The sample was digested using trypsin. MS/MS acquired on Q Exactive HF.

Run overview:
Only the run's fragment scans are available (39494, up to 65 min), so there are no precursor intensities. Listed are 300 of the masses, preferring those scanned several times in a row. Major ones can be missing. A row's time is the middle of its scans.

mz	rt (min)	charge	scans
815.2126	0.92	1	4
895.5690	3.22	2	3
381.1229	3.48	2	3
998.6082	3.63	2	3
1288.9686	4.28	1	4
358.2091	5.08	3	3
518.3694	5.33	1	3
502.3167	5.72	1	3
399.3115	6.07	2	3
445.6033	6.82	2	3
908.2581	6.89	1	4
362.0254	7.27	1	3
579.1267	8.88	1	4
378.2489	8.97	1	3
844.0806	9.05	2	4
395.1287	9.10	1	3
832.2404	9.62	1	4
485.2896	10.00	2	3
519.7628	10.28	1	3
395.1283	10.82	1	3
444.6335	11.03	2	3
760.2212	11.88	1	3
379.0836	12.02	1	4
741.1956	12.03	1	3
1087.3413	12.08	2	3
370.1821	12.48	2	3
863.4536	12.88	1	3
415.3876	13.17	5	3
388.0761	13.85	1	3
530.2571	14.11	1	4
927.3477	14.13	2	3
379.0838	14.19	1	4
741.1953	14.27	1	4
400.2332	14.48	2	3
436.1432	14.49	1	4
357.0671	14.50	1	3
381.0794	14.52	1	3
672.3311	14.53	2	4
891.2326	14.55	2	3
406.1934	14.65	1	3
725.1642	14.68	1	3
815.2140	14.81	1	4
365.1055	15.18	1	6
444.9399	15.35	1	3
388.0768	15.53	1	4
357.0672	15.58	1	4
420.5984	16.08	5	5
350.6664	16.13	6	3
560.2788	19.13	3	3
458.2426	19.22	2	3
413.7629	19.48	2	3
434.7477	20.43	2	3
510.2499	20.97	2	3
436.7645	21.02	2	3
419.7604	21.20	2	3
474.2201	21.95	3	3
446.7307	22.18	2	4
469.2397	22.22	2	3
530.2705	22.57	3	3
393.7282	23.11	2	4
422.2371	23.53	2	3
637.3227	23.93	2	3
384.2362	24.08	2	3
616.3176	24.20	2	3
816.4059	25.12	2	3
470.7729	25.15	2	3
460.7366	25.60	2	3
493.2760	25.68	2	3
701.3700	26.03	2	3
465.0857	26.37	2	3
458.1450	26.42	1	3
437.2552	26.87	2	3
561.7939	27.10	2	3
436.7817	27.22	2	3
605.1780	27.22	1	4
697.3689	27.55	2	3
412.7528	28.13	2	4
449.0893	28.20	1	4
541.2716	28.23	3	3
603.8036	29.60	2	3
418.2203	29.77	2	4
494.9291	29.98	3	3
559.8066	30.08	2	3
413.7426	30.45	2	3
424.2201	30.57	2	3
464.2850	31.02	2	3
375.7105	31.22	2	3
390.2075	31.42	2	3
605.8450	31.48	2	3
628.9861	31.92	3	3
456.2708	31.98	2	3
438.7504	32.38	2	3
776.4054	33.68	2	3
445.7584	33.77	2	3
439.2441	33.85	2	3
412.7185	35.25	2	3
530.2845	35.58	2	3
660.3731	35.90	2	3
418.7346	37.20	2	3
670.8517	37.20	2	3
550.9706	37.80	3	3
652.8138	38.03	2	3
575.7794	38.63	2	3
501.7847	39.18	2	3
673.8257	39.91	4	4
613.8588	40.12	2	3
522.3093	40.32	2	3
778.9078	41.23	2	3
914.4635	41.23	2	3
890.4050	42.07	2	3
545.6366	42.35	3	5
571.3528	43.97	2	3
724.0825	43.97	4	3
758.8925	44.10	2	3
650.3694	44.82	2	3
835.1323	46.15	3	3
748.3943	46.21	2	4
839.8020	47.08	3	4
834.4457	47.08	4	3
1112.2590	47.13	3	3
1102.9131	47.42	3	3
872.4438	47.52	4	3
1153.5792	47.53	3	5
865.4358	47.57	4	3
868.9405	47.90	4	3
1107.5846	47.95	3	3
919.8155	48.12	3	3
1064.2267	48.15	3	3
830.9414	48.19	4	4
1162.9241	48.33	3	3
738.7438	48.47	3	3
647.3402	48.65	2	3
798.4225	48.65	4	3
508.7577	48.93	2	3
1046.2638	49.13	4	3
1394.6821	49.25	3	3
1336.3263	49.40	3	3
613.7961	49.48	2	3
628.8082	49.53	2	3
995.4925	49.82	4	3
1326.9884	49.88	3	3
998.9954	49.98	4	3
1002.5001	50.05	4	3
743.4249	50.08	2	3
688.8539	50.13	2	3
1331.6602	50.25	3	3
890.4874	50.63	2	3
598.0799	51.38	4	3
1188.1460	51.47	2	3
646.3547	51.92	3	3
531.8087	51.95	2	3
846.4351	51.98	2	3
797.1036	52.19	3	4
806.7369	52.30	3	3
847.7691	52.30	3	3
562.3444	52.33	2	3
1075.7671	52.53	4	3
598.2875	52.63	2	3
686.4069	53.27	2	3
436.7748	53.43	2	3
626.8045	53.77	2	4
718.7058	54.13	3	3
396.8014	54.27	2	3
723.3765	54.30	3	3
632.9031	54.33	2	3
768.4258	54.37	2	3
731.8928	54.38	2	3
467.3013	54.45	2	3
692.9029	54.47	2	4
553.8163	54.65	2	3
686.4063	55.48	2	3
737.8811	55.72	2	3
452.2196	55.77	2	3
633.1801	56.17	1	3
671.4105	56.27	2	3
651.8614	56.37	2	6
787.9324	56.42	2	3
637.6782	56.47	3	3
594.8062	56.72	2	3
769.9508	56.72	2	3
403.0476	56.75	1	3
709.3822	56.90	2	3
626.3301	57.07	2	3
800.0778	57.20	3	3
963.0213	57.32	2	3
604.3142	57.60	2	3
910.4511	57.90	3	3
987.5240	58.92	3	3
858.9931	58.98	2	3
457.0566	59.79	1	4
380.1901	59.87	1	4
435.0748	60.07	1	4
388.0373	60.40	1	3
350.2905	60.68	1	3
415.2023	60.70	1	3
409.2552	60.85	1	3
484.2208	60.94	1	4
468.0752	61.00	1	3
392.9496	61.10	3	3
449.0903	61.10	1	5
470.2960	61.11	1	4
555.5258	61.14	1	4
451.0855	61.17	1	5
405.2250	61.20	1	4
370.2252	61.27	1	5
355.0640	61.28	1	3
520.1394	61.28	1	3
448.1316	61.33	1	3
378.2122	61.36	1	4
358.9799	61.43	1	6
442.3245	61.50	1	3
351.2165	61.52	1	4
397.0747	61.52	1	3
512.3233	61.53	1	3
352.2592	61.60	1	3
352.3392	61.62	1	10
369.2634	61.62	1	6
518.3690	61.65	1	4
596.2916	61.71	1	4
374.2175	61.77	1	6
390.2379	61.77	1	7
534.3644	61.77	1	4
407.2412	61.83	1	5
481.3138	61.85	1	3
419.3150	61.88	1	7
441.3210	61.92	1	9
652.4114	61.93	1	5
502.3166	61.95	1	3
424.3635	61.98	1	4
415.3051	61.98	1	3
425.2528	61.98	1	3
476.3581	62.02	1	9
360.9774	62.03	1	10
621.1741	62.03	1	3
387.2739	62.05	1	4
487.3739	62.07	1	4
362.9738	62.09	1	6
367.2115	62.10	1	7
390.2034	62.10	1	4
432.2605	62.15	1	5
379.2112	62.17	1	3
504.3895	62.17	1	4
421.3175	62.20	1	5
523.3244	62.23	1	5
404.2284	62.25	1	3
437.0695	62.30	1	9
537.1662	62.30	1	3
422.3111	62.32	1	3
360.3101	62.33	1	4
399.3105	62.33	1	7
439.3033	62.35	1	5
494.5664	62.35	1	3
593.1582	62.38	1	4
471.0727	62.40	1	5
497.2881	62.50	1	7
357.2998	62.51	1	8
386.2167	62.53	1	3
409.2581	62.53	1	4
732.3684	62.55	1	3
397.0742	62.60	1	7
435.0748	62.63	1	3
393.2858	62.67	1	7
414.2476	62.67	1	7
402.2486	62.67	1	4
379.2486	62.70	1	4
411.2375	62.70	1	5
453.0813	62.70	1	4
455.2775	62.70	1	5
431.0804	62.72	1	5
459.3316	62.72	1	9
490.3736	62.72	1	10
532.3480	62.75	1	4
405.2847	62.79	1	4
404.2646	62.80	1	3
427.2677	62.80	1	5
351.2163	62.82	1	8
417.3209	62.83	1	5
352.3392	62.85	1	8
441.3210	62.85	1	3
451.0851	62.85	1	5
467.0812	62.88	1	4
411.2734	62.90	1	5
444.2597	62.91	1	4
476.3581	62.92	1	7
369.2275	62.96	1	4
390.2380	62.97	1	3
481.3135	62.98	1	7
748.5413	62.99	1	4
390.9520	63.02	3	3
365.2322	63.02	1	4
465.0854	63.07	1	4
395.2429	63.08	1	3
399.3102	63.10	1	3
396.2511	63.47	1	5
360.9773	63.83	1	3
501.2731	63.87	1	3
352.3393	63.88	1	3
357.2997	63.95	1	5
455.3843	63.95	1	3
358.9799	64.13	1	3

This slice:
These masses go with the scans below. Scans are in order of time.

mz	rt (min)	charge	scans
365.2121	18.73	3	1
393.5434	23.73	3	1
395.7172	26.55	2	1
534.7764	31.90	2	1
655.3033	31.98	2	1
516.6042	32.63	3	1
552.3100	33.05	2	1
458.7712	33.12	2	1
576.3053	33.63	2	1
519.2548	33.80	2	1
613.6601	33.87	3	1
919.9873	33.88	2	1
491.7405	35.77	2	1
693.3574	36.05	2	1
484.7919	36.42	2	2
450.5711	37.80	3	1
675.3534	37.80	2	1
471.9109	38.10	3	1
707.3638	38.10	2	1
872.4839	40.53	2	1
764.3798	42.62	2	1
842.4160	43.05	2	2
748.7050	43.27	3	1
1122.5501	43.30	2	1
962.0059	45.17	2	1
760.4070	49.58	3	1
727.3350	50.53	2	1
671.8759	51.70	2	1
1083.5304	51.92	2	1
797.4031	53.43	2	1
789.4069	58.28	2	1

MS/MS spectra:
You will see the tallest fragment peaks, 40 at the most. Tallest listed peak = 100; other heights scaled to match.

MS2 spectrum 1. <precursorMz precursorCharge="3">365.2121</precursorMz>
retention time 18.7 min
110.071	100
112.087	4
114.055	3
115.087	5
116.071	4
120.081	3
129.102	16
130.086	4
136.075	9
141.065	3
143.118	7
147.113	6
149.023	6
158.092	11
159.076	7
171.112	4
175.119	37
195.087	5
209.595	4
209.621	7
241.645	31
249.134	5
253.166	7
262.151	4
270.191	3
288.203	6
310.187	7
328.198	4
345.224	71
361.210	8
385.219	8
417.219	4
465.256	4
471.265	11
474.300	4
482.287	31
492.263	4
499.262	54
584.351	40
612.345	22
Likeliest peptide: IRDNIHGLR
ID confidence: 99%
Interpreted peaks:
110.071	100 H immonium
112.087	4 R-NH3 immonium
114.055	3 ?
115.087	5 ?
116.071	4 ?
120.081	3 ?
129.102	16 ?
130.086	4 ?
136.075	9 ?
141.065	3 ?
143.118	7 int GL-CO
147.113	6 ?
149.023	6 ?
158.092	11 y1-NH3
159.076	7 ?
171.112	4 int GL
175.119	37 y1
195.087	5 int HG
209.595	4 ?
209.621	7 ?
241.645	31 y4 2+
249.134	5 ?
253.166	7 b2-NH3
262.151	4 ?
270.191	3 b2
288.203	6 y2
310.187	7 ?
328.198	4 y3-NH3
345.224	71 y3
361.210	8 ?
385.219	8 b3
417.219	4 ?
465.256	4 y4-NH3
471.265	11 a4
474.300	4 ?
482.287	31 y4
492.263	4 ?
499.262	54 b4
584.351	40 a5
612.345	22 b5

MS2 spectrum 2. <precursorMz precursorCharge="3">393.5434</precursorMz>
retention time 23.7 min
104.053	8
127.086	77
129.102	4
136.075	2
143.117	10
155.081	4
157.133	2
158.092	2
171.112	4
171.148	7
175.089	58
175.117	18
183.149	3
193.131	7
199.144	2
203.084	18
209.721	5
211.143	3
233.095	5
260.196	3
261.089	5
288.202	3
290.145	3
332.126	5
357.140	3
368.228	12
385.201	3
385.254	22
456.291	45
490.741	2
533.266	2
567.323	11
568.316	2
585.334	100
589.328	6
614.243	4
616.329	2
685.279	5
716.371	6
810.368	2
Likeliest peptide: VVGLNYKDDR
ID confidence: 90%
Interpreted peaks:
104.053	8 ?
127.086	77 ?
129.102	4 ?
136.075	2 Y immonium
143.117	10 ?
155.081	4 ?
157.133	2 ?
158.092	2 y1-NH3
171.112	4 ?
171.148	7 a2
175.089	58 ?
175.117	18 y1
183.149	3 ?
193.131	7 ?
199.144	2 b2
203.084	18 ?
209.721	5 ?
211.143	3 ?
233.095	5 ?
260.196	3 ?
261.089	5 ?
288.202	3 ?
290.145	3 y2
332.126	5 ?
357.140	3 ?
368.228	12 ?
385.201	3 ?
385.254	22 ?
456.291	45 ?
490.741	2 y8 2+
533.266	2 y4
567.323	11 ?
568.316	2 ?
585.334	100 ?
589.328	6 ?
614.243	4 ?
616.329	2 ?
685.279	5 ?
716.371	6 ?
810.368	2 y6

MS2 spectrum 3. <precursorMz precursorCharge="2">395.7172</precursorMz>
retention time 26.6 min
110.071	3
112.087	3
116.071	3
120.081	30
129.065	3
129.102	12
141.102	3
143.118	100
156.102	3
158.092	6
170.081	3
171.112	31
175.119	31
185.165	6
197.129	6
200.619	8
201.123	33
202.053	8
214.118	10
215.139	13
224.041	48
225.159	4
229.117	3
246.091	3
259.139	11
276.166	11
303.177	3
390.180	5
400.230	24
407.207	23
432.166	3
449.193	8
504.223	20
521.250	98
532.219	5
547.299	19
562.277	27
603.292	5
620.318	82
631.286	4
Likeliest peptide: GLVNMTR
ID confidence: 95%
Interpreted peaks:
110.071	3 ?
112.087	3 R-NH3 immonium
116.071	3 ?
120.081	30 ?
129.065	3 ?
129.102	12 ?
141.102	3 ?
143.118	100 a2
156.102	3 ?
158.092	6 y1-NH3
170.081	3 ?
171.112	31 b2
175.119	31 y1
185.165	6 ?
197.129	6 ?
200.619	8 ?
201.123	33 ?
202.053	8 ?
214.118	10 int VN
215.139	13 ?
224.041	48 ?
225.159	4 ?
229.117	3 ?
246.091	3 int NM
259.139	11 y2-NH3
276.166	11 y2
303.177	3 ?
390.180	5 y3-NH3
400.230	24 ?
407.207	23 y3
432.166	3 ?
449.193	8 ?
504.223	20 y4-NH3
521.250	98 y4
532.219	5 ?
547.299	19 ?
562.277	27 ?
603.292	5 y5-NH3
620.318	82 y5
631.286	4 ?

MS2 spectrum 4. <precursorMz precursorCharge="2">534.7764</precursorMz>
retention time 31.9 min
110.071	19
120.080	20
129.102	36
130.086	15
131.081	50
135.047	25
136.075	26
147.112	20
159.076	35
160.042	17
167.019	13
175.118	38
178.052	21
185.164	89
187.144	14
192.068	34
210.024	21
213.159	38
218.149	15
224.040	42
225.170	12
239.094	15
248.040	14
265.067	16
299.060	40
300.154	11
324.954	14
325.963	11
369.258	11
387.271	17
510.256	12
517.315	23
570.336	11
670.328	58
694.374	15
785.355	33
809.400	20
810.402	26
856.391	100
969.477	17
Likeliest peptide: VLADGQFYR
ID confidence: 99%
Interpreted peaks:
110.071	19 ?
120.080	20 F immonium
129.102	36 ?
130.086	15 ?
131.081	50 ?
135.047	25 ?
136.075	26 Y immonium
147.112	20 ?
159.076	35 ?
160.042	17 ?
167.019	13 ?
175.118	38 y1
178.052	21 ?
185.164	89 a2
187.144	14 ?
192.068	34 ?
210.024	21 ?
213.159	38 b2
218.149	15 ?
224.040	42 ?
225.170	12 ?
239.094	15 ?
248.040	14 ?
265.067	16 ?
299.060	40 ?
300.154	11 int LAD
324.954	14 ?
325.963	11 ?
369.258	11 ?
387.271	17 ?
510.256	12 ?
517.315	23 ?
570.336	11 ?
670.328	58 y5
694.374	15 ?
785.355	33 y6
809.400	20 ?
810.402	26 ?
856.391	100 y7
969.477	17 y8

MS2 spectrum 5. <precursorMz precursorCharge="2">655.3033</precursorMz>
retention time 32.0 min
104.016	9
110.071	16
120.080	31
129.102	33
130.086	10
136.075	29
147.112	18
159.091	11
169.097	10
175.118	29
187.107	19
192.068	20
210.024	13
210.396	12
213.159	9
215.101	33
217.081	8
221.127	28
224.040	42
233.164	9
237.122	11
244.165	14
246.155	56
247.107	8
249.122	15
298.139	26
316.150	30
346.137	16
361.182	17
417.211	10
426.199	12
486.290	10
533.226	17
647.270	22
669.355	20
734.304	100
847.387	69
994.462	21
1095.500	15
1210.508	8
Likeliest peptide: VDTFLSNGDDAR
ID confidence: 99%
Interpreted peaks:
104.016	9 ?
110.071	16 ?
120.080	31 F immonium
129.102	33 ?
130.086	10 ?
136.075	29 ?
147.112	18 ?
159.091	11 ?
169.097	10 ?
175.118	29 y1
187.107	19 a2
192.068	20 ?
210.024	13 ?
210.396	12 ?
213.159	9 ?
215.101	33 b2
217.081	8 int DT
221.127	28 int TF-CO
224.040	42 ?
233.164	9 ?
237.122	11 ?
244.165	14 ?
246.155	56 y2
247.107	8 ?
249.122	15 int TF
298.139	26 b3-H2O
316.150	30 b3
346.137	16 ?
361.182	17 y3
417.211	10 ?
426.199	12 ?
486.290	10 ?
533.226	17 y5
647.270	22 y6
669.355	20 ?
734.304	100 y7
847.387	69 y8
994.462	21 y9
1095.500	15 y10
1210.508	8 ?

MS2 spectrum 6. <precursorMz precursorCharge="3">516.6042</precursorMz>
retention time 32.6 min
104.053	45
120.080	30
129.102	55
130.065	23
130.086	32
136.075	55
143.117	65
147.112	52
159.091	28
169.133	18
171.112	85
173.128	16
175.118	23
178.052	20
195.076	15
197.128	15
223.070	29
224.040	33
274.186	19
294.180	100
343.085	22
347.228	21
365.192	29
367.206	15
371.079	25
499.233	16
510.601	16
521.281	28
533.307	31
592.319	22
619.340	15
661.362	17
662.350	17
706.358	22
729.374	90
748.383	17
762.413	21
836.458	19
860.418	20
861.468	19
Likeliest peptide: QVRPGANYEWSLK
ID confidence: 90%
Interpreted peaks:
104.053	45 ?
120.080	30 ?
129.102	55 y1-H2O
130.065	23 ?
130.086	32 y1-NH3
136.075	55 Y immonium
143.117	65 ?
147.112	52 y1
159.091	28 W immonium
169.133	18 ?
171.112	85 ?
173.128	16 ?
175.118	23 ?
178.052	20 ?
195.076	15 ?
197.128	15 ?
223.070	29 ?
224.040	33 ?
274.186	19 ?
294.180	100 ?
343.085	22 ?
347.228	21 y3
365.192	29 ?
367.206	15 b3-NH3
371.079	25 ?
499.233	16 ?
510.601	16 precursor-H2O 3+
521.281	28 b5-NH3
533.307	31 y4
592.319	22 b6-NH3
619.340	15 ?
661.362	17 ?
662.350	17 y5
706.358	22 b7-NH3
729.374	90 ?
748.383	17 ?
762.413	21 ?
836.458	19 ?
860.418	20 ?
861.468	19 ?

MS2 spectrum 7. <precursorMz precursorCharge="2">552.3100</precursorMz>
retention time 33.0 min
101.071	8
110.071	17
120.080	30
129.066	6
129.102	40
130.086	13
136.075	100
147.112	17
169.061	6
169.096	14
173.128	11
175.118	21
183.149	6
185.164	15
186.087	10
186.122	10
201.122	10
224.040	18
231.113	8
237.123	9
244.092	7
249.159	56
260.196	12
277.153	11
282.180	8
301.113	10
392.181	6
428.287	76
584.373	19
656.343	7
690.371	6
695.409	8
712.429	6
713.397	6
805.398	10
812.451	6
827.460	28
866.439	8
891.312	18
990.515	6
Likeliest peptide: LYDQGVPALK
ID confidence: 99%
Interpreted peaks:
101.071	8 Q immonium
110.071	17 ?
120.080	30 ?
129.066	6 ?
129.102	40 y1-H2O
130.086	13 y1-NH3
136.075	100 Y immonium
147.112	17 y1
169.061	6 ?
169.096	14 int PA
173.128	11 ?
175.118	21 ?
183.149	6 ?
185.164	15 ?
186.087	10 int QG
186.122	10 ?
201.122	10 ?
224.040	18 ?
231.113	8 ?
237.123	9 ?
244.092	7 int DQ
249.159	56 a2
260.196	12 y2
277.153	11 b2
282.180	8 int PAL
301.113	10 int DQG
392.181	6 b3
428.287	76 y4
584.373	19 y6
656.343	7 ?
690.371	6 ?
695.409	8 y7-NH3
712.429	6 y7
713.397	6 ?
805.398	10 ?
812.451	6 ?
827.460	28 y8
866.439	8 ?
891.312	18 ?
990.515	6 y9

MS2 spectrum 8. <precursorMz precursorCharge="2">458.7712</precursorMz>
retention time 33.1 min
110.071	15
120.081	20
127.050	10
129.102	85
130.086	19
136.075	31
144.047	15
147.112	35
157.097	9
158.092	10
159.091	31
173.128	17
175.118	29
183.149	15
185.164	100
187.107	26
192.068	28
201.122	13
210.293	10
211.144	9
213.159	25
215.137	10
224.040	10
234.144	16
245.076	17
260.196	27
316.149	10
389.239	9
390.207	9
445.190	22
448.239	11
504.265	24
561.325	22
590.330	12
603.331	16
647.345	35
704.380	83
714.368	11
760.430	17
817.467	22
Likeliest peptide: VLTVDELK
ID confidence: 99%
Interpreted peaks:
110.071	15 ?
120.081	20 ?
127.050	10 ?
129.102	85 y1-H2O
130.086	19 y1-NH3
136.075	31 ?
144.047	15 ?
147.112	35 y1
157.097	9 ?
158.092	10 ?
159.091	31 ?
173.128	17 ?
175.118	29 ?
183.149	15 ?
185.164	100 a2
187.107	26 ?
192.068	28 ?
201.122	13 ?
210.293	10 ?
211.144	9 ?
213.159	25 b2
215.137	10 ?
224.040	10 ?
234.144	16 ?
245.076	17 ?
260.196	27 y2
316.149	10 int TVD
389.239	9 y3
390.207	9 ?
445.190	22 int TVDE
448.239	11 ?
504.265	24 y4
561.325	22 ?
590.330	12 ?
603.331	16 y5
647.345	35 ?
704.380	83 y6
714.368	11 ?
760.430	17 ?
817.467	22 y7

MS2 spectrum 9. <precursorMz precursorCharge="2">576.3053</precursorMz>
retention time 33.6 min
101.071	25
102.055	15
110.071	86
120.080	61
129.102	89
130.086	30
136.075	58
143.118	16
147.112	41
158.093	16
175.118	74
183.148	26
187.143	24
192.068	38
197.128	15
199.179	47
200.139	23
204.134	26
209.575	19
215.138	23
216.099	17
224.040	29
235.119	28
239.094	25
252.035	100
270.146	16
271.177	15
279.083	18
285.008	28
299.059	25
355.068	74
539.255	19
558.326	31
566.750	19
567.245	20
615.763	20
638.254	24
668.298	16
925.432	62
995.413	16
Likeliest peptide: LLSGLEYNSR
ID confidence: 75%
Interpreted peaks:
101.071	25 ?
102.055	15 E immonium
110.071	86 ?
120.080	61 ?
129.102	89 ?
130.086	30 ?
136.075	58 Y immonium
143.118	16 ?
147.112	41 ?
158.093	16 y1-NH3
175.118	74 y1
183.148	26 ?
187.143	24 ?
192.068	38 ?
197.128	15 ?
199.179	47 a2
200.139	23 ?
204.134	26 ?
209.575	19 ?
215.138	23 ?
216.099	17 ?
224.040	29 ?
235.119	28 ?
239.094	25 ?
252.035	100 ?
270.146	16 ?
271.177	15 ?
279.083	18 ?
285.008	28 ?
299.059	25 ?
355.068	74 ?
539.255	19 y4
558.326	31 ?
566.750	19 ?
567.245	20 ?
615.763	20 ?
638.254	24 ?
668.298	16 y5
925.432	62 y8
995.413	16 ?

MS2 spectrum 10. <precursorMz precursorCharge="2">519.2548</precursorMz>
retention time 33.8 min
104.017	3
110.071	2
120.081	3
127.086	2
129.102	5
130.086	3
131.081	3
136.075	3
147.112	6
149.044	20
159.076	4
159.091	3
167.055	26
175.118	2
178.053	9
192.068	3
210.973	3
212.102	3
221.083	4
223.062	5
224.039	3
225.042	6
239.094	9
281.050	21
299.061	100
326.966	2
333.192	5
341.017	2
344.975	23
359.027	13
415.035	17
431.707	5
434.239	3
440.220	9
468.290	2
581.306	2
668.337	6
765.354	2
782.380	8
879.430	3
Likeliest peptide: TGPNSFTWK
ID confidence: 99%
Interpreted peaks:
104.017	3 ?
110.071	2 ?
120.081	3 F immonium
127.086	2 ?
129.102	5 y1-H2O
130.086	3 y1-NH3
131.081	3 a2
136.075	3 ?
147.112	6 y1
149.044	20 ?
159.076	4 b2
159.091	3 W immonium
167.055	26 ?
175.118	2 ?
178.053	9 ?
192.068	3 ?
210.973	3 ?
212.102	3 ?
221.083	4 ?
223.062	5 ?
224.039	3 ?
225.042	6 ?
239.094	9 ?
281.050	21 ?
299.061	100 ?
326.966	2 ?
333.192	5 y2
341.017	2 ?
344.975	23 ?
359.027	13 ?
415.035	17 ?
431.707	5 y7-NH3 2+
434.239	3 y3
440.220	9 y7 2+
468.290	2 ?
581.306	2 y4
668.337	6 y5
765.354	2 y6-NH3
782.380	8 y6
879.430	3 y7

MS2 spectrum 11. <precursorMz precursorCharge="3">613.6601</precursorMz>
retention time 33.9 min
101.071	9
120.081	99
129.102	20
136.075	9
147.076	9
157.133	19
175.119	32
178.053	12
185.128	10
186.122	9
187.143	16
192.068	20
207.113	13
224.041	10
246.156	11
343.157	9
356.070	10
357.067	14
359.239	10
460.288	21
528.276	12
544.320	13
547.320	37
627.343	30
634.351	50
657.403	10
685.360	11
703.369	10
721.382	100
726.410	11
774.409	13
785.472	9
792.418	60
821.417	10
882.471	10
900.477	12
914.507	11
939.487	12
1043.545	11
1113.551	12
Likeliest peptide: GKDVQVVSSFASSSTLAR
ID confidence: 99%
Interpreted peaks:
101.071	9 Q immonium
120.081	99 F immonium
129.102	20 ?
136.075	9 ?
147.076	9 ?
157.133	19 int LA-CO
175.119	32 y1
178.053	12 ?
185.128	10 int LA
186.122	9 b2
187.143	16 ?
192.068	20 ?
207.113	13 ?
224.041	10 ?
246.156	11 y2
343.157	9 ?
356.070	10 ?
357.067	14 ?
359.239	10 y3
460.288	21 y4
528.276	12 b5
544.320	13 ?
547.320	37 y5
627.343	30 b6
634.351	50 y6
657.403	10 ?
685.360	11 ?
703.369	10 y7-H2O
721.382	100 y7
726.410	11 b7
774.409	13 y8-H2O
785.472	9 ?
792.418	60 y8
821.417	10 ?
882.471	10 b9-H2O
900.477	12 b9
914.507	11 ?
939.487	12 y9
1043.545	11 ?
1113.551	12 y11

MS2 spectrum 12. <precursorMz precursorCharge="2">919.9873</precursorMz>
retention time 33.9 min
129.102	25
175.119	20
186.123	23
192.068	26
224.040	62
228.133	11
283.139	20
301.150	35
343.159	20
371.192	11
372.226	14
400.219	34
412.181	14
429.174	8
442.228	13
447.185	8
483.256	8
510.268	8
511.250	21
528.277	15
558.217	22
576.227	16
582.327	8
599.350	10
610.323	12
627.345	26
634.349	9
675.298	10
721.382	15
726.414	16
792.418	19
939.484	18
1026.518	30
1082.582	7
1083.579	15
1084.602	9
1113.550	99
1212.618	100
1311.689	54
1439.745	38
Same neutral mass as scan 11, at another charge and at about the same time. The peaks in common include that scan's b6, b7, y1, y6, y7, y8, y9 and y11.
Likeliest peptide: GKDVQVVSSFASSSTLAR
ID confidence: 99%
Interpreted peaks:
129.102	25 ?
175.119	20 y1
186.123	23 b2
192.068	26 ?
224.040	62 ?
228.133	11 int VQ
283.139	20 b3-H2O
301.150	35 b3
343.159	20 int DVQ
371.192	11 ?
372.226	14 a4
400.219	34 b4
412.181	14 ?
429.174	8 ?
442.228	13 b9-NH3 2+
447.185	8 ?
483.256	8 ?
510.268	8 b5-H2O
511.250	21 b5-NH3
528.277	15 b5
558.217	22 ?
576.227	16 ?
582.327	8 ?
599.350	10 a6
610.323	12 b6-NH3
627.345	26 b6
634.349	9 y6
675.298	10 ?
721.382	15 y7
726.414	16 b7
792.418	19 y8
939.484	18 y9
1026.518	30 y10
1082.582	7 ?
1083.579	15 ?
1084.602	9 ?
1113.550	99 y11
1212.618	100 y12
1311.689	54 y13
1439.745	38 y14

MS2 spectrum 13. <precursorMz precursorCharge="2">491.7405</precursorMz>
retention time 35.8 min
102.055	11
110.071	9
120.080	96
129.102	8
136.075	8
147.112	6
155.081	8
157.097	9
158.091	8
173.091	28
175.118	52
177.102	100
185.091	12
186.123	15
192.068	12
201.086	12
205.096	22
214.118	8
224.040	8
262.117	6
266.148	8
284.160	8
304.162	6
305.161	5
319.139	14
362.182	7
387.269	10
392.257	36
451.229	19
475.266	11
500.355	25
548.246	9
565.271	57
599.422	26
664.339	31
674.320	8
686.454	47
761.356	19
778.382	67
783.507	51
Likeliest peptide: GFNVNFER
ID confidence: 99%
Interpreted peaks:
102.055	11 E immonium
110.071	9 ?
120.080	96 F immonium
129.102	8 ?
136.075	8 ?
147.112	6 ?
155.081	8 ?
157.097	9 ?
158.091	8 y1-NH3
173.091	28 ?
175.118	52 y1
177.102	100 a2
185.091	12 ?
186.123	15 int NV-CO
192.068	12 ?
201.086	12 ?
205.096	22 b2
214.118	8 int NV
224.040	8 ?
262.117	6 int FN
266.148	8 ?
284.160	8 ?
304.162	6 y2
305.161	5 ?
319.139	14 b3
362.182	7 ?
387.269	10 ?
392.257	36 ?
451.229	19 y3
475.266	11 ?
500.355	25 ?
548.246	9 y4-NH3
565.271	57 y4
599.422	26 ?
664.339	31 y5
674.320	8 ?
686.454	47 ?
761.356	19 y6-NH3
778.382	67 y6
783.507	51 ?

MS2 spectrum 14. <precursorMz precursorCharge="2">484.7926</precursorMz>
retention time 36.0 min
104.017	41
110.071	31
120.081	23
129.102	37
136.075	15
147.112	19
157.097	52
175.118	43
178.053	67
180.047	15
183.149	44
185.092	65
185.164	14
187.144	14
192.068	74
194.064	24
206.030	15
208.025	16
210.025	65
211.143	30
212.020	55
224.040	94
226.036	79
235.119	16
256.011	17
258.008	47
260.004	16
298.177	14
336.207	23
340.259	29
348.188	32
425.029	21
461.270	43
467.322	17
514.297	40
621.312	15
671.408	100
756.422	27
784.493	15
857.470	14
Likeliest peptide: SPLPIIGSGK
ID confidence: 99%
Interpreted peaks:
104.017	41 ?
110.071	31 ?
120.081	23 ?
129.102	37 y1-H2O
136.075	15 ?
147.112	19 y1
157.097	52 a2
175.118	43 ?
178.053	67 ?
180.047	15 ?
183.149	44 ?
185.092	65 b2
185.164	14 ?
187.144	14 ?
192.068	74 ?
194.064	24 ?
206.030	15 ?
208.025	16 ?
210.025	65 ?
211.143	30 ?
212.020	55 ?
224.040	94 ?
226.036	79 ?
235.119	16 ?
256.011	17 ?
258.008	47 ?
260.004	16 ?
298.177	14 b3
336.207	23 y7 2+
340.259	29 ?
348.188	32 y4
425.029	21 ?
461.270	43 y5
467.322	17 ?
514.297	40 ?
621.312	15 ?
671.408	100 y7
756.422	27 ?
784.493	15 y8
857.470	14 ?

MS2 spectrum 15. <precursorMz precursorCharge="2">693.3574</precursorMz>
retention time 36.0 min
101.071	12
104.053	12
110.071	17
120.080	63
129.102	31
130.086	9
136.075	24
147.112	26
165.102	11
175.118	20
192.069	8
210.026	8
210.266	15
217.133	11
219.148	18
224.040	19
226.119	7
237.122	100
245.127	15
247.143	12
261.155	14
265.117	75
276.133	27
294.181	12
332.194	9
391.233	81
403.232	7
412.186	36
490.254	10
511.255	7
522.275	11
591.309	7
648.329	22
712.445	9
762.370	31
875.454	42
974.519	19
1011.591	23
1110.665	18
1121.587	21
Likeliest peptide: TYFVLNGTSAANK
ID confidence: 99%
Interpreted peaks:
101.071	12 ?
104.053	12 ?
110.071	17 ?
120.080	63 F immonium
129.102	31 y1-H2O
130.086	9 y1-NH3
136.075	24 Y immonium
147.112	26 y1
165.102	11 ?
175.118	20 ?
192.069	8 ?
210.026	8 ?
210.266	15 ?
217.133	11 ?
219.148	18 int FV-CO
224.040	19 ?
226.119	7 ?
237.122	100 a2
245.127	15 ?
247.143	12 int FV
261.155	14 y2
265.117	75 b2
276.133	27 ?
294.181	12 ?
332.194	9 y3
391.233	81 ?
403.232	7 y4
412.186	36 b3
490.254	10 y5
511.255	7 b4
522.275	11 ?
591.309	7 y6
648.329	22 y7
712.445	9 ?
762.370	31 y8
875.454	42 y9
974.519	19 y10
1011.591	23 ?
1110.665	18 ?
1121.587	21 y11

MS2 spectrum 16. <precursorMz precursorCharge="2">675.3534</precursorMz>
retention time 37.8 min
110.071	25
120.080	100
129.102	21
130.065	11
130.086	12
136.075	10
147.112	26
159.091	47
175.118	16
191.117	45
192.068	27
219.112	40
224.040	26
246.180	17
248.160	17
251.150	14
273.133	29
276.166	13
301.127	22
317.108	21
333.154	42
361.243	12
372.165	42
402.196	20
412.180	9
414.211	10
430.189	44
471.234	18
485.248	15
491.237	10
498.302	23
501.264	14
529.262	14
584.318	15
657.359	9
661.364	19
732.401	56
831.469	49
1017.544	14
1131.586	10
Likeliest peptide: FANWVAYHITK
ID confidence: 99%
Interpreted peaks:
110.071	25 H immonium
120.080	100 F immonium
129.102	21 y1-H2O
130.065	11 ?
130.086	12 y1-NH3
136.075	10 Y immonium
147.112	26 y1
159.091	47 W immonium
175.118	16 ?
191.117	45 a2
192.068	27 ?
219.112	40 b2
224.040	26 ?
246.180	17 ?
248.160	17 y2
251.150	14 int HI
273.133	29 int NW-CO
276.166	13 ?
301.127	22 int NW
317.108	21 ?
333.154	42 b3
361.243	12 y3
372.165	42 int ANW
402.196	20 ?
412.180	9 ?
414.211	10 int YHI
430.189	44 ?
471.234	18 int ANWV
485.248	15 int AYHI
491.237	10 ?
498.302	23 y4
501.264	14 ?
529.262	14 ?
584.318	15 ?
657.359	9 ?
661.364	19 y5
732.401	56 y6
831.469	49 y7
1017.544	14 y8
1131.586	10 y9

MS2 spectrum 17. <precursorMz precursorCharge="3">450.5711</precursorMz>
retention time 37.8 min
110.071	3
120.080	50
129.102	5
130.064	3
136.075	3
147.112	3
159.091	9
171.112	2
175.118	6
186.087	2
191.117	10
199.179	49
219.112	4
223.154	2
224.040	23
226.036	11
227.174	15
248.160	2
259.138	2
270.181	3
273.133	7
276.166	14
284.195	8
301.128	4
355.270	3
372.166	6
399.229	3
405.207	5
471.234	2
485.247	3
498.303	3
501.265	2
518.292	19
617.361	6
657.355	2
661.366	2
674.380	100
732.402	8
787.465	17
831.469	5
The same neutral mass as scan 16, in a different charge state and at about the same time. The peaks in common include scan 16's b2, y1, y2, y4, y5, y6 and y7.
Likeliest peptide: FANWVAYHITK
ID confidence: 99%
Interpreted peaks:
110.071	3 H immonium
120.080	50 F immonium
129.102	5 y1-H2O
130.064	3 ?
136.075	3 Y immonium
147.112	3 y1
159.091	9 W immonium
171.112	2 ?
175.118	6 ?
186.087	2 ?
191.117	10 a2
199.179	49 ?
219.112	4 b2
223.154	2 ?
224.040	23 ?
226.036	11 ?
227.174	15 ?
248.160	2 y2
259.138	2 ?
270.181	3 ?
273.133	7 ?
276.166	14 ?
284.195	8 ?
301.128	4 ?
355.270	3 ?
372.166	6 int ANW
399.229	3 ?
405.207	5 ?
471.234	2 int ANWV
485.247	3 int AYHI
498.303	3 y4
501.265	2 ?
518.292	19 ?
617.361	6 ?
657.355	2 ?
661.366	2 y5
674.380	100 ?
732.402	8 y6
787.465	17 ?
831.469	5 y7

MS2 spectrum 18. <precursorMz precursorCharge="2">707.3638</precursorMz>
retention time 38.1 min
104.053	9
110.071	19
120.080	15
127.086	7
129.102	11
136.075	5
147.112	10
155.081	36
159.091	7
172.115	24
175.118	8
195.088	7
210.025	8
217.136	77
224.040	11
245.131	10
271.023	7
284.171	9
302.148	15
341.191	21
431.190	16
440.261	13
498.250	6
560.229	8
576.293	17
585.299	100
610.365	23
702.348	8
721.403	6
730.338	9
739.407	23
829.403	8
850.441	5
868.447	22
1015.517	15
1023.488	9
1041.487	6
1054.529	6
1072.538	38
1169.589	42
Likeliest peptide: MIPGFEEGLVGHK
ID confidence: 98%
Interpreted peaks:
104.053	9 M immonium
110.071	19 H immonium
120.080	15 F immonium
127.086	7 int PG-CO
129.102	11 y1-H2O
136.075	5 ?
147.112	10 y1
155.081	36 int PG
159.091	7 ?
172.115	24 ?
175.118	8 ?
195.088	7 int GH
210.025	8 ?
217.136	77 a2
224.040	11 ?
245.131	10 b2
271.023	7 ?
284.171	9 y2
302.148	15 int PGF
341.191	21 y3
431.190	16 int PGFE
440.261	13 y4
498.250	6 ?
560.229	8 int PGFEE
576.293	17 y11-H2O 2+
585.299	100 y11 2+
610.365	23 y6
702.348	8 ?
721.403	6 y7-H2O
730.338	9 ?
739.407	23 y7
829.403	8 ?
850.441	5 y8-H2O
868.447	22 y8
1015.517	15 y9
1023.488	9 ?
1041.487	6 ?
1054.529	6 y10-H2O
1072.538	38 y10
1169.589	42 y11

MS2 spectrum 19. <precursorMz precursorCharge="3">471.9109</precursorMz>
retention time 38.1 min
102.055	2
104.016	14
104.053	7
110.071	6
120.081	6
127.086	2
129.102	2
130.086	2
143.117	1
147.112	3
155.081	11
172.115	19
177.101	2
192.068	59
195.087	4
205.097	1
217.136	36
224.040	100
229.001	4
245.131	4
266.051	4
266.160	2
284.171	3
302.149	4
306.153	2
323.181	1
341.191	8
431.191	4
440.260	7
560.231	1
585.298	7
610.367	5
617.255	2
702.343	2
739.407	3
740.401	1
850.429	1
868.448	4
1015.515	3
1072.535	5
Same neutral mass as scan 18, in a different charge state and at about the same time. Shared peaks include that scan's y3, y4, y6, y7, y8, y9, y10 and y11 2+.
Likeliest peptide: MIPGFEEGLVGHK
ID confidence: 98%
Interpreted peaks:
102.055	2 E immonium
104.016	14 ?
104.053	7 M immonium
110.071	6 H immonium
120.081	6 F immonium
127.086	2 ?
129.102	2 y1-H2O
130.086	2 y1-NH3
143.117	1 ?
147.112	3 y1
155.081	11 ?
172.115	19 ?
177.101	2 ?
192.068	59 ?
195.087	4 ?
205.097	1 ?
217.136	36 a2
224.040	100 ?
229.001	4 ?
245.131	4 b2
266.051	4 ?
266.160	2 y2-H2O
284.171	3 y2
302.149	4 int PGF
306.153	2 ?
323.181	1 y3-H2O
341.191	8 y3
431.191	4 int PGFE
440.260	7 y4
560.231	1 int PGFEE
585.298	7 y11 2+
610.367	5 y6
617.255	2 int PGFEEG
702.343	2 ?
739.407	3 y7
740.401	1 ?
850.429	1 ?
868.448	4 y8
1015.515	3 y9
1072.535	5 y10

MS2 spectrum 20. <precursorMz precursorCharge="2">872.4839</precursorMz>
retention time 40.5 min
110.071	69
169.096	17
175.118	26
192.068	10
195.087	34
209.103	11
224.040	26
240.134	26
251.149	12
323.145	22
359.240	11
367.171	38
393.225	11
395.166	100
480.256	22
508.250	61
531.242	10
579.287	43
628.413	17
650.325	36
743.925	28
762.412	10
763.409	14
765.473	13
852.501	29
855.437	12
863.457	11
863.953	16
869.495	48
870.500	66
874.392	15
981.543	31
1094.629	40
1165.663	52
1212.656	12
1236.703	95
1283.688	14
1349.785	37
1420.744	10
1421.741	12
Likeliest peptide: DAAHLAALESHGLVALR
ID confidence: 90%
Interpreted peaks:
110.071	69 H immonium
169.096	17 ?
175.118	26 y1
192.068	10 ?
195.087	34 int HG
209.103	11 int AH
224.040	26 ?
240.134	26 ?
251.149	12 int HL
323.145	22 ?
359.240	11 y3
367.171	38 a4
393.225	11 int AAHL
395.166	100 b4
480.256	22 a5
508.250	61 b5
531.242	10 ?
579.287	43 b6
628.413	17 y6
650.325	36 b7
743.925	28 y14 2+
762.412	10 ?
763.409	14 b8
765.473	13 y7
852.501	29 y8
855.437	12 ?
863.457	11 ?
863.953	16 ?
869.495	48 ?
870.500	66 ?
874.392	15 ?
981.543	31 y9
1094.629	40 y10
1165.663	52 y11
1212.656	12 ?
1236.703	95 y12
1283.688	14 ?
1349.785	37 y13
1420.744	10 ?
1421.741	12 ?

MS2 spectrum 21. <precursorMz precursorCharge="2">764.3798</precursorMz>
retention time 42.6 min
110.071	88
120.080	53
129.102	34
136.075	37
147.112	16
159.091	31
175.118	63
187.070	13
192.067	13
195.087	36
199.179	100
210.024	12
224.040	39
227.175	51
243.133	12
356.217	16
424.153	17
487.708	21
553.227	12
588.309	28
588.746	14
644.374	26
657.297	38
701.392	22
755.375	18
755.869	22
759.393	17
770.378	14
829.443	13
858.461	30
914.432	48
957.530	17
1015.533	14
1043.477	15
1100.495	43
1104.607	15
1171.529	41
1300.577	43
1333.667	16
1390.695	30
Likeliest peptide: HGNDFVVDAVEAVR
ID confidence: 99%
Interpreted peaks:
110.071	88 H immonium
120.080	53 F immonium
129.102	34 ?
136.075	37 ?
147.112	16 ?
159.091	31 ?
175.118	63 y1
187.070	13 ?
192.067	13 ?
195.087	36 b2
199.179	100 ?
210.024	12 ?
224.040	39 ?
227.175	51 ?
243.133	12 ?
356.217	16 ?
424.153	17 b4
487.708	21 ?
553.227	12 ?
588.309	28 ?
588.746	14 ?
644.374	26 y6
657.297	38 ?
701.392	22 ?
755.375	18 precursor-H2O 2+
755.869	22 precursor-NH3 2+
759.393	17 y7
770.378	14 ?
829.443	13 ?
858.461	30 y8
914.432	48 ?
957.530	17 y9
1015.533	14 ?
1043.477	15 ?
1100.495	43 ?
1104.607	15 y10
1171.529	41 ?
1300.577	43 ?
1333.667	16 y12
1390.695	30 y13
Probable co-eluting peptide: LIEAGEGSLGYFDR, 2+, precursor 763.88. Ions: b2 = 227.175, b3 = 356.217, y5 = 657.297, y6 = 770.378, y8 = 914.432, y9 = 1043.477, y10 = 1100.495, y11 = 1171.529, y12 = 1300.577

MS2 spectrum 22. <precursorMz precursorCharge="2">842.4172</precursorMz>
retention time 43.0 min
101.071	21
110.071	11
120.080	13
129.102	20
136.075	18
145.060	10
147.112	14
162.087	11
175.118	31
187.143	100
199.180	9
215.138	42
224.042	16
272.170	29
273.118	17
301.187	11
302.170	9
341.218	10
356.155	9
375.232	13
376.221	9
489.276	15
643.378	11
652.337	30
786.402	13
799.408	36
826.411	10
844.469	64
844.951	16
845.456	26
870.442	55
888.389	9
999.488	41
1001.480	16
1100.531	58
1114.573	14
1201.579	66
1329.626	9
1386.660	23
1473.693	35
Likeliest peptide: ASNGEIILASEMYASK
ID confidence: 60%
Interpreted peaks:
101.071	21 ?
110.071	11 ?
120.080	13 ?
129.102	20 y1-H2O
136.075	18 Y immonium
145.060	10 ?
147.112	14 y1
162.087	11 ?
175.118	31 ?
187.143	100 ?
199.180	9 ?
215.138	42 ?
224.042	16 ?
272.170	29 ?
273.118	17 b3
301.187	11 ?
302.170	9 ?
341.218	10 ?
356.155	9 ?
375.232	13 ?
376.221	9 ?
489.276	15 ?
643.378	11 ?
652.337	30 ?
786.402	13 ?
799.408	36 ?
826.411	10 ?
844.469	64 ?
844.951	16 ?
845.456	26 ?
870.442	55 ?
888.389	9 ?
999.488	41 y9
1001.480	16 ?
1100.531	58 ?
1114.573	14 ?
1201.579	66 ?
1329.626	9 ?
1386.660	23 ?
1473.693	35 ?

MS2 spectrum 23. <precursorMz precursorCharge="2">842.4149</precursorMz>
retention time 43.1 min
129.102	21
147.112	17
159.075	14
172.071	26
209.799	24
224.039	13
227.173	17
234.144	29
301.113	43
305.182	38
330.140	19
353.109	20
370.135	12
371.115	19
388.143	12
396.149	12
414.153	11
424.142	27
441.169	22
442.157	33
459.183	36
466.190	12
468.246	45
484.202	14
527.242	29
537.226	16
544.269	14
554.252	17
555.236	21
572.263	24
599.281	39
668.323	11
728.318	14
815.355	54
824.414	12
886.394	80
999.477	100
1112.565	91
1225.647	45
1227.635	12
Likeliest peptide: ASNGEIILASEMYASK
ID confidence: 99%
Interpreted peaks:
129.102	21 y1-H2O
147.112	17 y1
159.075	14 b2
172.071	26 int NG
209.799	24 ?
224.039	13 ?
227.173	17 int II
234.144	29 y2
301.113	43 int NGE
305.182	38 y3
330.140	19 b4
353.109	20 ?
370.135	12 ?
371.115	19 ?
388.143	12 int SNGE
396.149	12 ?
414.153	11 ?
424.142	27 ?
441.169	22 b5-H2O
442.157	33 b5-NH3
459.183	36 b5
466.190	12 ?
468.246	45 y4
484.202	14 ?
527.242	29 ?
537.226	16 ?
544.269	14 a6
554.252	17 b6-H2O
555.236	21 b6-NH3
572.263	24 b6
599.281	39 y5
668.323	11 b7-NH3
728.318	14 y6
815.355	54 y7
824.414	12 ?
886.394	80 y8
999.477	100 y9
1112.565	91 y10
1225.647	45 y11
1227.635	12 ?

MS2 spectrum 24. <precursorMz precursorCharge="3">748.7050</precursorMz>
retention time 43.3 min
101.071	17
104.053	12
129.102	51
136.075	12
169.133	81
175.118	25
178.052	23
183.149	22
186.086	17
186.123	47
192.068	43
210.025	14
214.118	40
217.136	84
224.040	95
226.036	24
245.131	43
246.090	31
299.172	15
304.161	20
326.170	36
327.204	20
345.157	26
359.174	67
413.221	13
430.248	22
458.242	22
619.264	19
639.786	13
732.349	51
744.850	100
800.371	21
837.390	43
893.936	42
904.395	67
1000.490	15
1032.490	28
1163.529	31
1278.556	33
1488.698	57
Likeliest peptide: IMNVLGQPIDMKGDIGEEER
ID confidence: 99%
Interpreted peaks:
101.071	17 Q immonium
104.053	12 M immonium
129.102	51 ?
136.075	12 ?
169.133	81 ?
175.118	25 y1
178.052	23 ?
183.149	22 ?
186.086	17 int GQ
186.123	47 int KG
192.068	43 ?
210.025	14 ?
214.118	40 int NV
217.136	84 a2
224.040	95 ?
226.036	24 ?
245.131	43 b2
246.090	31 int MN
299.172	15 int LGQ
304.161	20 y2
326.170	36 int PID
327.204	20 int NVL
345.157	26 int MNV
359.174	67 b3
413.221	13 ?
430.248	22 a4
458.242	22 b4
619.264	19 y5
639.786	13 y11 2+
732.349	51 y6
744.850	100 y13 2+
800.371	21 y14-NH3 2+
837.390	43 y15 2+
893.936	42 y16 2+
904.395	67 y8
1000.490	15 y18 2+
1032.490	28 y9
1163.529	31 y10
1278.556	33 y11
1488.698	57 y13

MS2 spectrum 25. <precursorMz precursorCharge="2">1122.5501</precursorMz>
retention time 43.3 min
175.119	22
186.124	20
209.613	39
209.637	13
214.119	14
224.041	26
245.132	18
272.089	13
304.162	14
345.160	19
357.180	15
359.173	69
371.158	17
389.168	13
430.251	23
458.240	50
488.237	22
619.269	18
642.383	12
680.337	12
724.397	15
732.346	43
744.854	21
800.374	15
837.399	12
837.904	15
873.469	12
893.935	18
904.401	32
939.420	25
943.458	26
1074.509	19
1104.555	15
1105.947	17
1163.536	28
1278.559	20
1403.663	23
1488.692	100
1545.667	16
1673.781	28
The same neutral mass as scan 24, at another charge and at about the same time. Recurring here: scan 24's y6, y8, y10, y11, y13, y13 2+, y15 2+ and y16 2+.
Likeliest peptide: IMNVLGQPIDMKGDIGEEER
ID confidence: 99%
Interpreted peaks:
175.119	22 y1
186.124	20 int KG
209.613	39 ?
209.637	13 ?
214.119	14 int NV
224.041	26 ?
245.132	18 b2
272.089	13 ?
304.162	14 y2
345.160	19 int MNV
357.180	15 ?
359.173	69 b3
371.158	17 ?
389.168	13 ?
430.251	23 a4
458.240	50 b4
488.237	22 ?
619.269	18 y5
642.383	12 ?
680.337	12 ?
724.397	15 ?
732.346	43 y6
744.854	21 y13 2+
800.374	15 y14-NH3 2+
837.399	12 y15 2+
837.904	15 y15 2+ isotope
873.469	12 ?
893.935	18 y16 2+
904.401	32 y8
939.420	25 ?
943.458	26 y17 2+
1074.509	19 ?
1104.555	15 ?
1105.947	17 ?
1163.536	28 y10
1278.559	20 y11
1403.663	23 ?
1488.692	100 y13
1545.667	16 ?
1673.781	28 y15

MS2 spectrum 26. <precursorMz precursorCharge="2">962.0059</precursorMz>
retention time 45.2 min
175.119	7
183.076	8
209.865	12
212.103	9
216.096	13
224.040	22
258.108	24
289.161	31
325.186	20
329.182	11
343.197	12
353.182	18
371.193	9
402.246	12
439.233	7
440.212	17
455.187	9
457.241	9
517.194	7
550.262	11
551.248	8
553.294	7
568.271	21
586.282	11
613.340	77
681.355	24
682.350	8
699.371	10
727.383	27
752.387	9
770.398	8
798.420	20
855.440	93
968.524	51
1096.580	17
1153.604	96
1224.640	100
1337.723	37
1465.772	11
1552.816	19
Likeliest peptide: EAGLSQLAGQLGANPNLGGR
ID confidence: 99%
Interpreted peaks:
175.119	7 y1
183.076	8 b2-H2O
209.865	12 ?
212.103	9 int NP
216.096	13 int SQ
224.040	22 ?
258.108	24 b3
289.161	31 y3
325.186	20 int PNL
329.182	11 int LSQ
343.197	12 a4
353.182	18 b4-H2O
371.193	9 b4
402.246	12 y4
439.233	7 ?
440.212	17 b5-H2O
455.187	9 ?
457.241	9 ?
517.194	7 ?
550.262	11 ?
551.248	8 ?
553.294	7 ?
568.271	21 b6-H2O
586.282	11 b6
613.340	77 y6
681.355	24 b7-H2O
682.350	8 ?
699.371	10 b7
727.383	27 y7
752.387	9 b8-H2O
770.398	8 b8
798.420	20 y8
855.440	93 y9
968.524	51 y10
1096.580	17 y11
1153.604	96 y12
1224.640	100 y13
1337.723	37 y14
1465.772	11 y15
1552.816	19 y16

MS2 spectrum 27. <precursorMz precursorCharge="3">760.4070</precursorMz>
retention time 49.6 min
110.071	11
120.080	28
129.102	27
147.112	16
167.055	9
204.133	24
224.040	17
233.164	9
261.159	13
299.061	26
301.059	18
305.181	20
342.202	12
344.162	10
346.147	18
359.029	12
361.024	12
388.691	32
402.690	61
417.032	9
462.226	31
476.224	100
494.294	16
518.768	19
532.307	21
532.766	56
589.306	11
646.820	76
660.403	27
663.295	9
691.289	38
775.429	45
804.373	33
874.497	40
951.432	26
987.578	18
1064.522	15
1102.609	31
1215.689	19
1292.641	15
Likeliest peptide: SGGTHNHLFLLDLVDKNLTGK
ID confidence: 99%
Interpreted peaks:
110.071	11 H immonium
120.080	28 F immonium
129.102	27 y1-H2O
147.112	16 y1
167.055	9 ?
204.133	24 y2
224.040	17 ?
233.164	9 int LF-CO
261.159	13 int LF
299.061	26 ?
301.059	18 ?
305.181	20 y3
342.202	12 int LLD
344.162	10 ?
346.147	18 b7 2+
359.029	12 ?
361.024	12 ?
388.691	32 ?
402.690	61 b8 2+
417.032	9 ?
462.226	31 ?
476.224	100 b9 2+
494.294	16 y9 2+
518.768	19 ?
532.307	21 y5
532.766	56 b10 2+
589.306	11 b11 2+
646.820	76 b12 2+
660.403	27 y6
663.295	9 a7
691.289	38 b7
775.429	45 y7
804.373	33 b8
874.497	40 y8
951.432	26 b9
987.578	18 y9
1064.522	15 b10
1102.609	31 y10
1215.689	19 y11
1292.641	15 b12

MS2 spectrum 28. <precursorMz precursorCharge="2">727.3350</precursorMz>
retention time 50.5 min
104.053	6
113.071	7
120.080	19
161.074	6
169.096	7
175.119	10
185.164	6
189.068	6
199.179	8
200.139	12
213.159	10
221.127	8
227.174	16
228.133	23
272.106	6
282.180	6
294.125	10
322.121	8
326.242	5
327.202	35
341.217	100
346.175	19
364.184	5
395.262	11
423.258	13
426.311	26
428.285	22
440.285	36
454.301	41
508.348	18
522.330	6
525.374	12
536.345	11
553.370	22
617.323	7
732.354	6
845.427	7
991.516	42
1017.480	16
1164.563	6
Likeliest peptide: GMTFGDIDDIVDR
ID confidence: 90%
Interpreted peaks:
104.053	6 M immonium
113.071	7 ?
120.080	19 F immonium
161.074	6 a2
169.096	7 ?
175.119	10 y1
185.164	6 ?
189.068	6 b2
199.179	8 ?
200.139	12 ?
213.159	10 ?
221.127	8 ?
227.174	16 ?
228.133	23 ?
272.106	6 b3-H2O
282.180	6 ?
294.125	10 ?
322.121	8 ?
326.242	5 ?
327.202	35 ?
341.217	100 ?
346.175	19 ?
364.184	5 ?
395.262	11 ?
423.258	13 ?
426.311	26 ?
428.285	22 ?
440.285	36 ?
454.301	41 ?
508.348	18 ?
522.330	6 ?
525.374	12 ?
536.345	11 ?
553.370	22 ?
617.323	7 y5
732.354	6 y6
845.427	7 y7
991.516	42 ?
1017.480	16 y9
1164.563	6 y10

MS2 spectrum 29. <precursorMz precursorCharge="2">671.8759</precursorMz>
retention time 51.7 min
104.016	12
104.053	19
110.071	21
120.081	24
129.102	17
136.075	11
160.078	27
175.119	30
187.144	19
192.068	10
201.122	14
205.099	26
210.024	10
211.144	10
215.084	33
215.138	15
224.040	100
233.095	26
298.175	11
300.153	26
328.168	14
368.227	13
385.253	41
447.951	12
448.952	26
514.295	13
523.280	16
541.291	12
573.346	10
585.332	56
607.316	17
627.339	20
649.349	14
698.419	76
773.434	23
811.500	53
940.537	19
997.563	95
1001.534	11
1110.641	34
Likeliest peptide: MTIGEIIAEPLR
ID confidence: 99%
Interpreted peaks:
104.016	12 ?
104.053	19 M immonium
110.071	21 ?
120.081	24 ?
129.102	17 ?
136.075	11 ?
160.078	27 ?
175.119	30 y1
187.144	19 int TI-CO
192.068	10 ?
201.122	14 ?
205.099	26 a2
210.024	10 ?
211.144	10 int PL
215.084	33 b2-H2O
215.138	15 int TI
224.040	100 ?
233.095	26 b2
298.175	11 ?
300.153	26 int IGE
328.168	14 b3-H2O
368.227	13 y3-NH3
385.253	41 y3
447.951	12 ?
448.952	26 ?
514.295	13 y4
523.280	16 ?
541.291	12 ?
573.346	10 ?
585.332	56 y5
607.316	17 ?
627.339	20 ?
649.349	14 ?
698.419	76 y6
773.434	23 ?
811.500	53 y7
940.537	19 y8
997.563	95 y9
1001.534	11 ?
1110.641	34 y10

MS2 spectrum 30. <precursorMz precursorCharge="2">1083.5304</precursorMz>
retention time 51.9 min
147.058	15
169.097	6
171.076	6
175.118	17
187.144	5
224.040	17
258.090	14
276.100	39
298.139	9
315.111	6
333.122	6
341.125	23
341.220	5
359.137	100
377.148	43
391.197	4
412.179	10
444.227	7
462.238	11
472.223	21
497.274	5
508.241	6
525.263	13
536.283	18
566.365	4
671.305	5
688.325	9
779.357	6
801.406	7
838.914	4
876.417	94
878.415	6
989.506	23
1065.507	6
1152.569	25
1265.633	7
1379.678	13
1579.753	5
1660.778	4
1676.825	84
Likeliest peptide: C[+71.0371]TTIPAENLYLPGADFVDR
ID confidence: 90%
Interpreted peaks:
147.058	15 a1
169.097	6 int PA
171.076	6 ?
175.118	17 y1
187.144	5 ?
224.040	17 ?
258.090	14 b2-H2O
276.100	39 b2
298.139	9 int PAE
315.111	6 ?
333.122	6 ?
341.125	23 ?
341.220	5 ?
359.137	100 b3-H2O
377.148	43 b3
391.197	4 int NLY
412.179	10 int PAEN
444.227	7 ?
462.238	11 ?
472.223	21 b4-H2O
497.274	5 ?
508.241	6 ?
525.263	13 int PAENL
536.283	18 y4
566.365	4 ?
671.305	5 ?
688.325	9 int PAENLY
779.357	6 y7
801.406	7 ?
838.914	4 y15 2+
876.417	94 y8
878.415	6 ?
989.506	23 y9
1065.507	6 ?
1152.569	25 y10
1265.633	7 y11
1379.678	13 y12
1579.753	5 y14
1660.778	4 ?
1676.825	84 y15

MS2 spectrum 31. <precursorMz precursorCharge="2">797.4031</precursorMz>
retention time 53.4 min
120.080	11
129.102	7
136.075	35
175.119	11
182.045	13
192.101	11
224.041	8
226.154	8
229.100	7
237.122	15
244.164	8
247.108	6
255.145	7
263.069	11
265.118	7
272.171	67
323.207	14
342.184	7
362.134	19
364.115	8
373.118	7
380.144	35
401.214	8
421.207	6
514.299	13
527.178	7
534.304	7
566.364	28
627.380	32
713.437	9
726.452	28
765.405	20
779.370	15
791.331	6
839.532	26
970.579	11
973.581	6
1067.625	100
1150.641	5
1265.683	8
Likeliest peptide: YTDM[Oxidation]PMLVLLEPR
ID confidence: 99%
Interpreted peaks:
120.080	11 ?
129.102	7 ?
136.075	35 Y immonium
175.119	11 y1
182.045	13 ?
192.101	11 ?
224.041	8 ?
226.154	8 ?
229.100	7 int PM
237.122	15 a2
244.164	8 ?
247.108	6 b2-H2O
255.145	7 y2-NH3
263.069	11 int DM[Oxidation]
265.118	7 b2
272.171	67 y2
323.207	14 ?
342.184	7 int PML
362.134	19 b3-H2O
364.115	8 int TDM[Oxidation]
373.118	7 ?
380.144	35 b3
401.214	8 y3
421.207	6 ?
514.299	13 y4
527.178	7 b4
534.304	7 ?
566.364	28 ?
627.380	32 y5
713.437	9 ?
726.452	28 y6
765.405	20 precursor-CH4SO 2+
779.370	15 ?
791.331	6 ?
839.532	26 y7
970.579	11 y8
973.581	6 ?
1067.625	100 y9
1150.641	5 ?
1265.683	8 y11-CH4SO

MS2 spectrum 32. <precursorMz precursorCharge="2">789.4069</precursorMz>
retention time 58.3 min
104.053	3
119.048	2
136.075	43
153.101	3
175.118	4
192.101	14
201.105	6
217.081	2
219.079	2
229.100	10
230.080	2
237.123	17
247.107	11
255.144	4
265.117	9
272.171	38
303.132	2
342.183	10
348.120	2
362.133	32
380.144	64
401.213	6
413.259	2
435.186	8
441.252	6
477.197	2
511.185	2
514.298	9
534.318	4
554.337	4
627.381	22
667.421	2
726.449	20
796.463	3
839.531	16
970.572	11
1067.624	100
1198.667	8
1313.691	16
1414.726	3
Relative to scan 31, the neutral mass is about 15.99 Da lighter. Shared peaks include scan 31's y2, y3, y4, y5, y6, y7, y8 and y9. Shifted by that mass: that scan's b4 to 511.185.
Likeliest peptide: YTDMPMLVLLEPR
ID confidence: 99%
Interpreted peaks:
104.053	3 M immonium
119.048	2 ?
136.075	43 Y immonium
153.101	3 ?
175.118	4 y1
192.101	14 ?
201.105	6 int MP-CO
217.081	2 int TD
219.079	2 ?
229.100	10 int MP
230.080	2 ?
237.123	17 a2
247.107	11 b2-H2O
255.144	4 y2-NH3
265.117	9 b2
272.171	38 y2
303.132	2 ?
342.183	10 int PML
348.120	2 int TDM
362.133	32 b3-H2O
380.144	64 b3
401.213	6 y3
413.259	2 ?
435.186	8 ?
441.252	6 int PMLV
477.197	2 ?
511.185	2 b4
514.298	9 y4
534.318	4 y9 2+
554.337	4 int PMLVL
627.381	22 y5
667.421	2 int PMLVLL
726.449	20 y6
796.463	3 ?
839.531	16 y7
970.572	11 y8
1067.624	100 y9
1198.667	8 y10
1313.691	16 y11
1414.726	3 ?

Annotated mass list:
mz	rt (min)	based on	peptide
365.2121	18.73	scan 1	IRDNIHGLR
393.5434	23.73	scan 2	VVGLNYKDDR
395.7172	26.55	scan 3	GLVNMTR
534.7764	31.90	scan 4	VLADGQFYR
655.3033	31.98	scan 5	VDTFLSNGDDAR
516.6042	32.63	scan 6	QVRPGANYEWSLK
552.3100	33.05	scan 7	LYDQGVPALK
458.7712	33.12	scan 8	VLTVDELK
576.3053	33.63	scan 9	LLSGLEYNSR (uncertain)
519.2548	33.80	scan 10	TGPNSFTWK
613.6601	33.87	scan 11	GKDVQVVSSFASSSTLAR
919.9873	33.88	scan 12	GKDVQVVSSFASSSTLAR
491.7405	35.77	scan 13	GFNVNFER
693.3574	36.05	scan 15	TYFVLNGTSAANK
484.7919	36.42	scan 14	SPLPIIGSGK
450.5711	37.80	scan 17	FANWVAYHITK
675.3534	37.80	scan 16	FANWVAYHITK
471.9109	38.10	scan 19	MIPGFEEGLVGHK
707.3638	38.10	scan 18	MIPGFEEGLVGHK
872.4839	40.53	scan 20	DAAHLAALESHGLVALR
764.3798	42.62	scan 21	HGNDFVVDAVEAVR
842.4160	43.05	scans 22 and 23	ASNGEIILASEMYASK
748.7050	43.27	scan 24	IMNVLGQPIDMKGDIGEEER
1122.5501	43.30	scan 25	IMNVLGQPIDMKGDIGEEER
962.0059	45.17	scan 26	EAGLSQLAGQLGANPNLGGR
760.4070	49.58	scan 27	SGGTHNHLFLLDLVDKNLTGK
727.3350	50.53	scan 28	GMTFGDIDDIVDR
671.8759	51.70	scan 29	MTIGEIIAEPLR
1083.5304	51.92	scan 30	C[+71.0371]TTIPAENLYLPGADFVDR
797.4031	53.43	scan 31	YTDM[Oxidation]PMLVLLEPR
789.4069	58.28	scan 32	YTDMPMLVLLEPR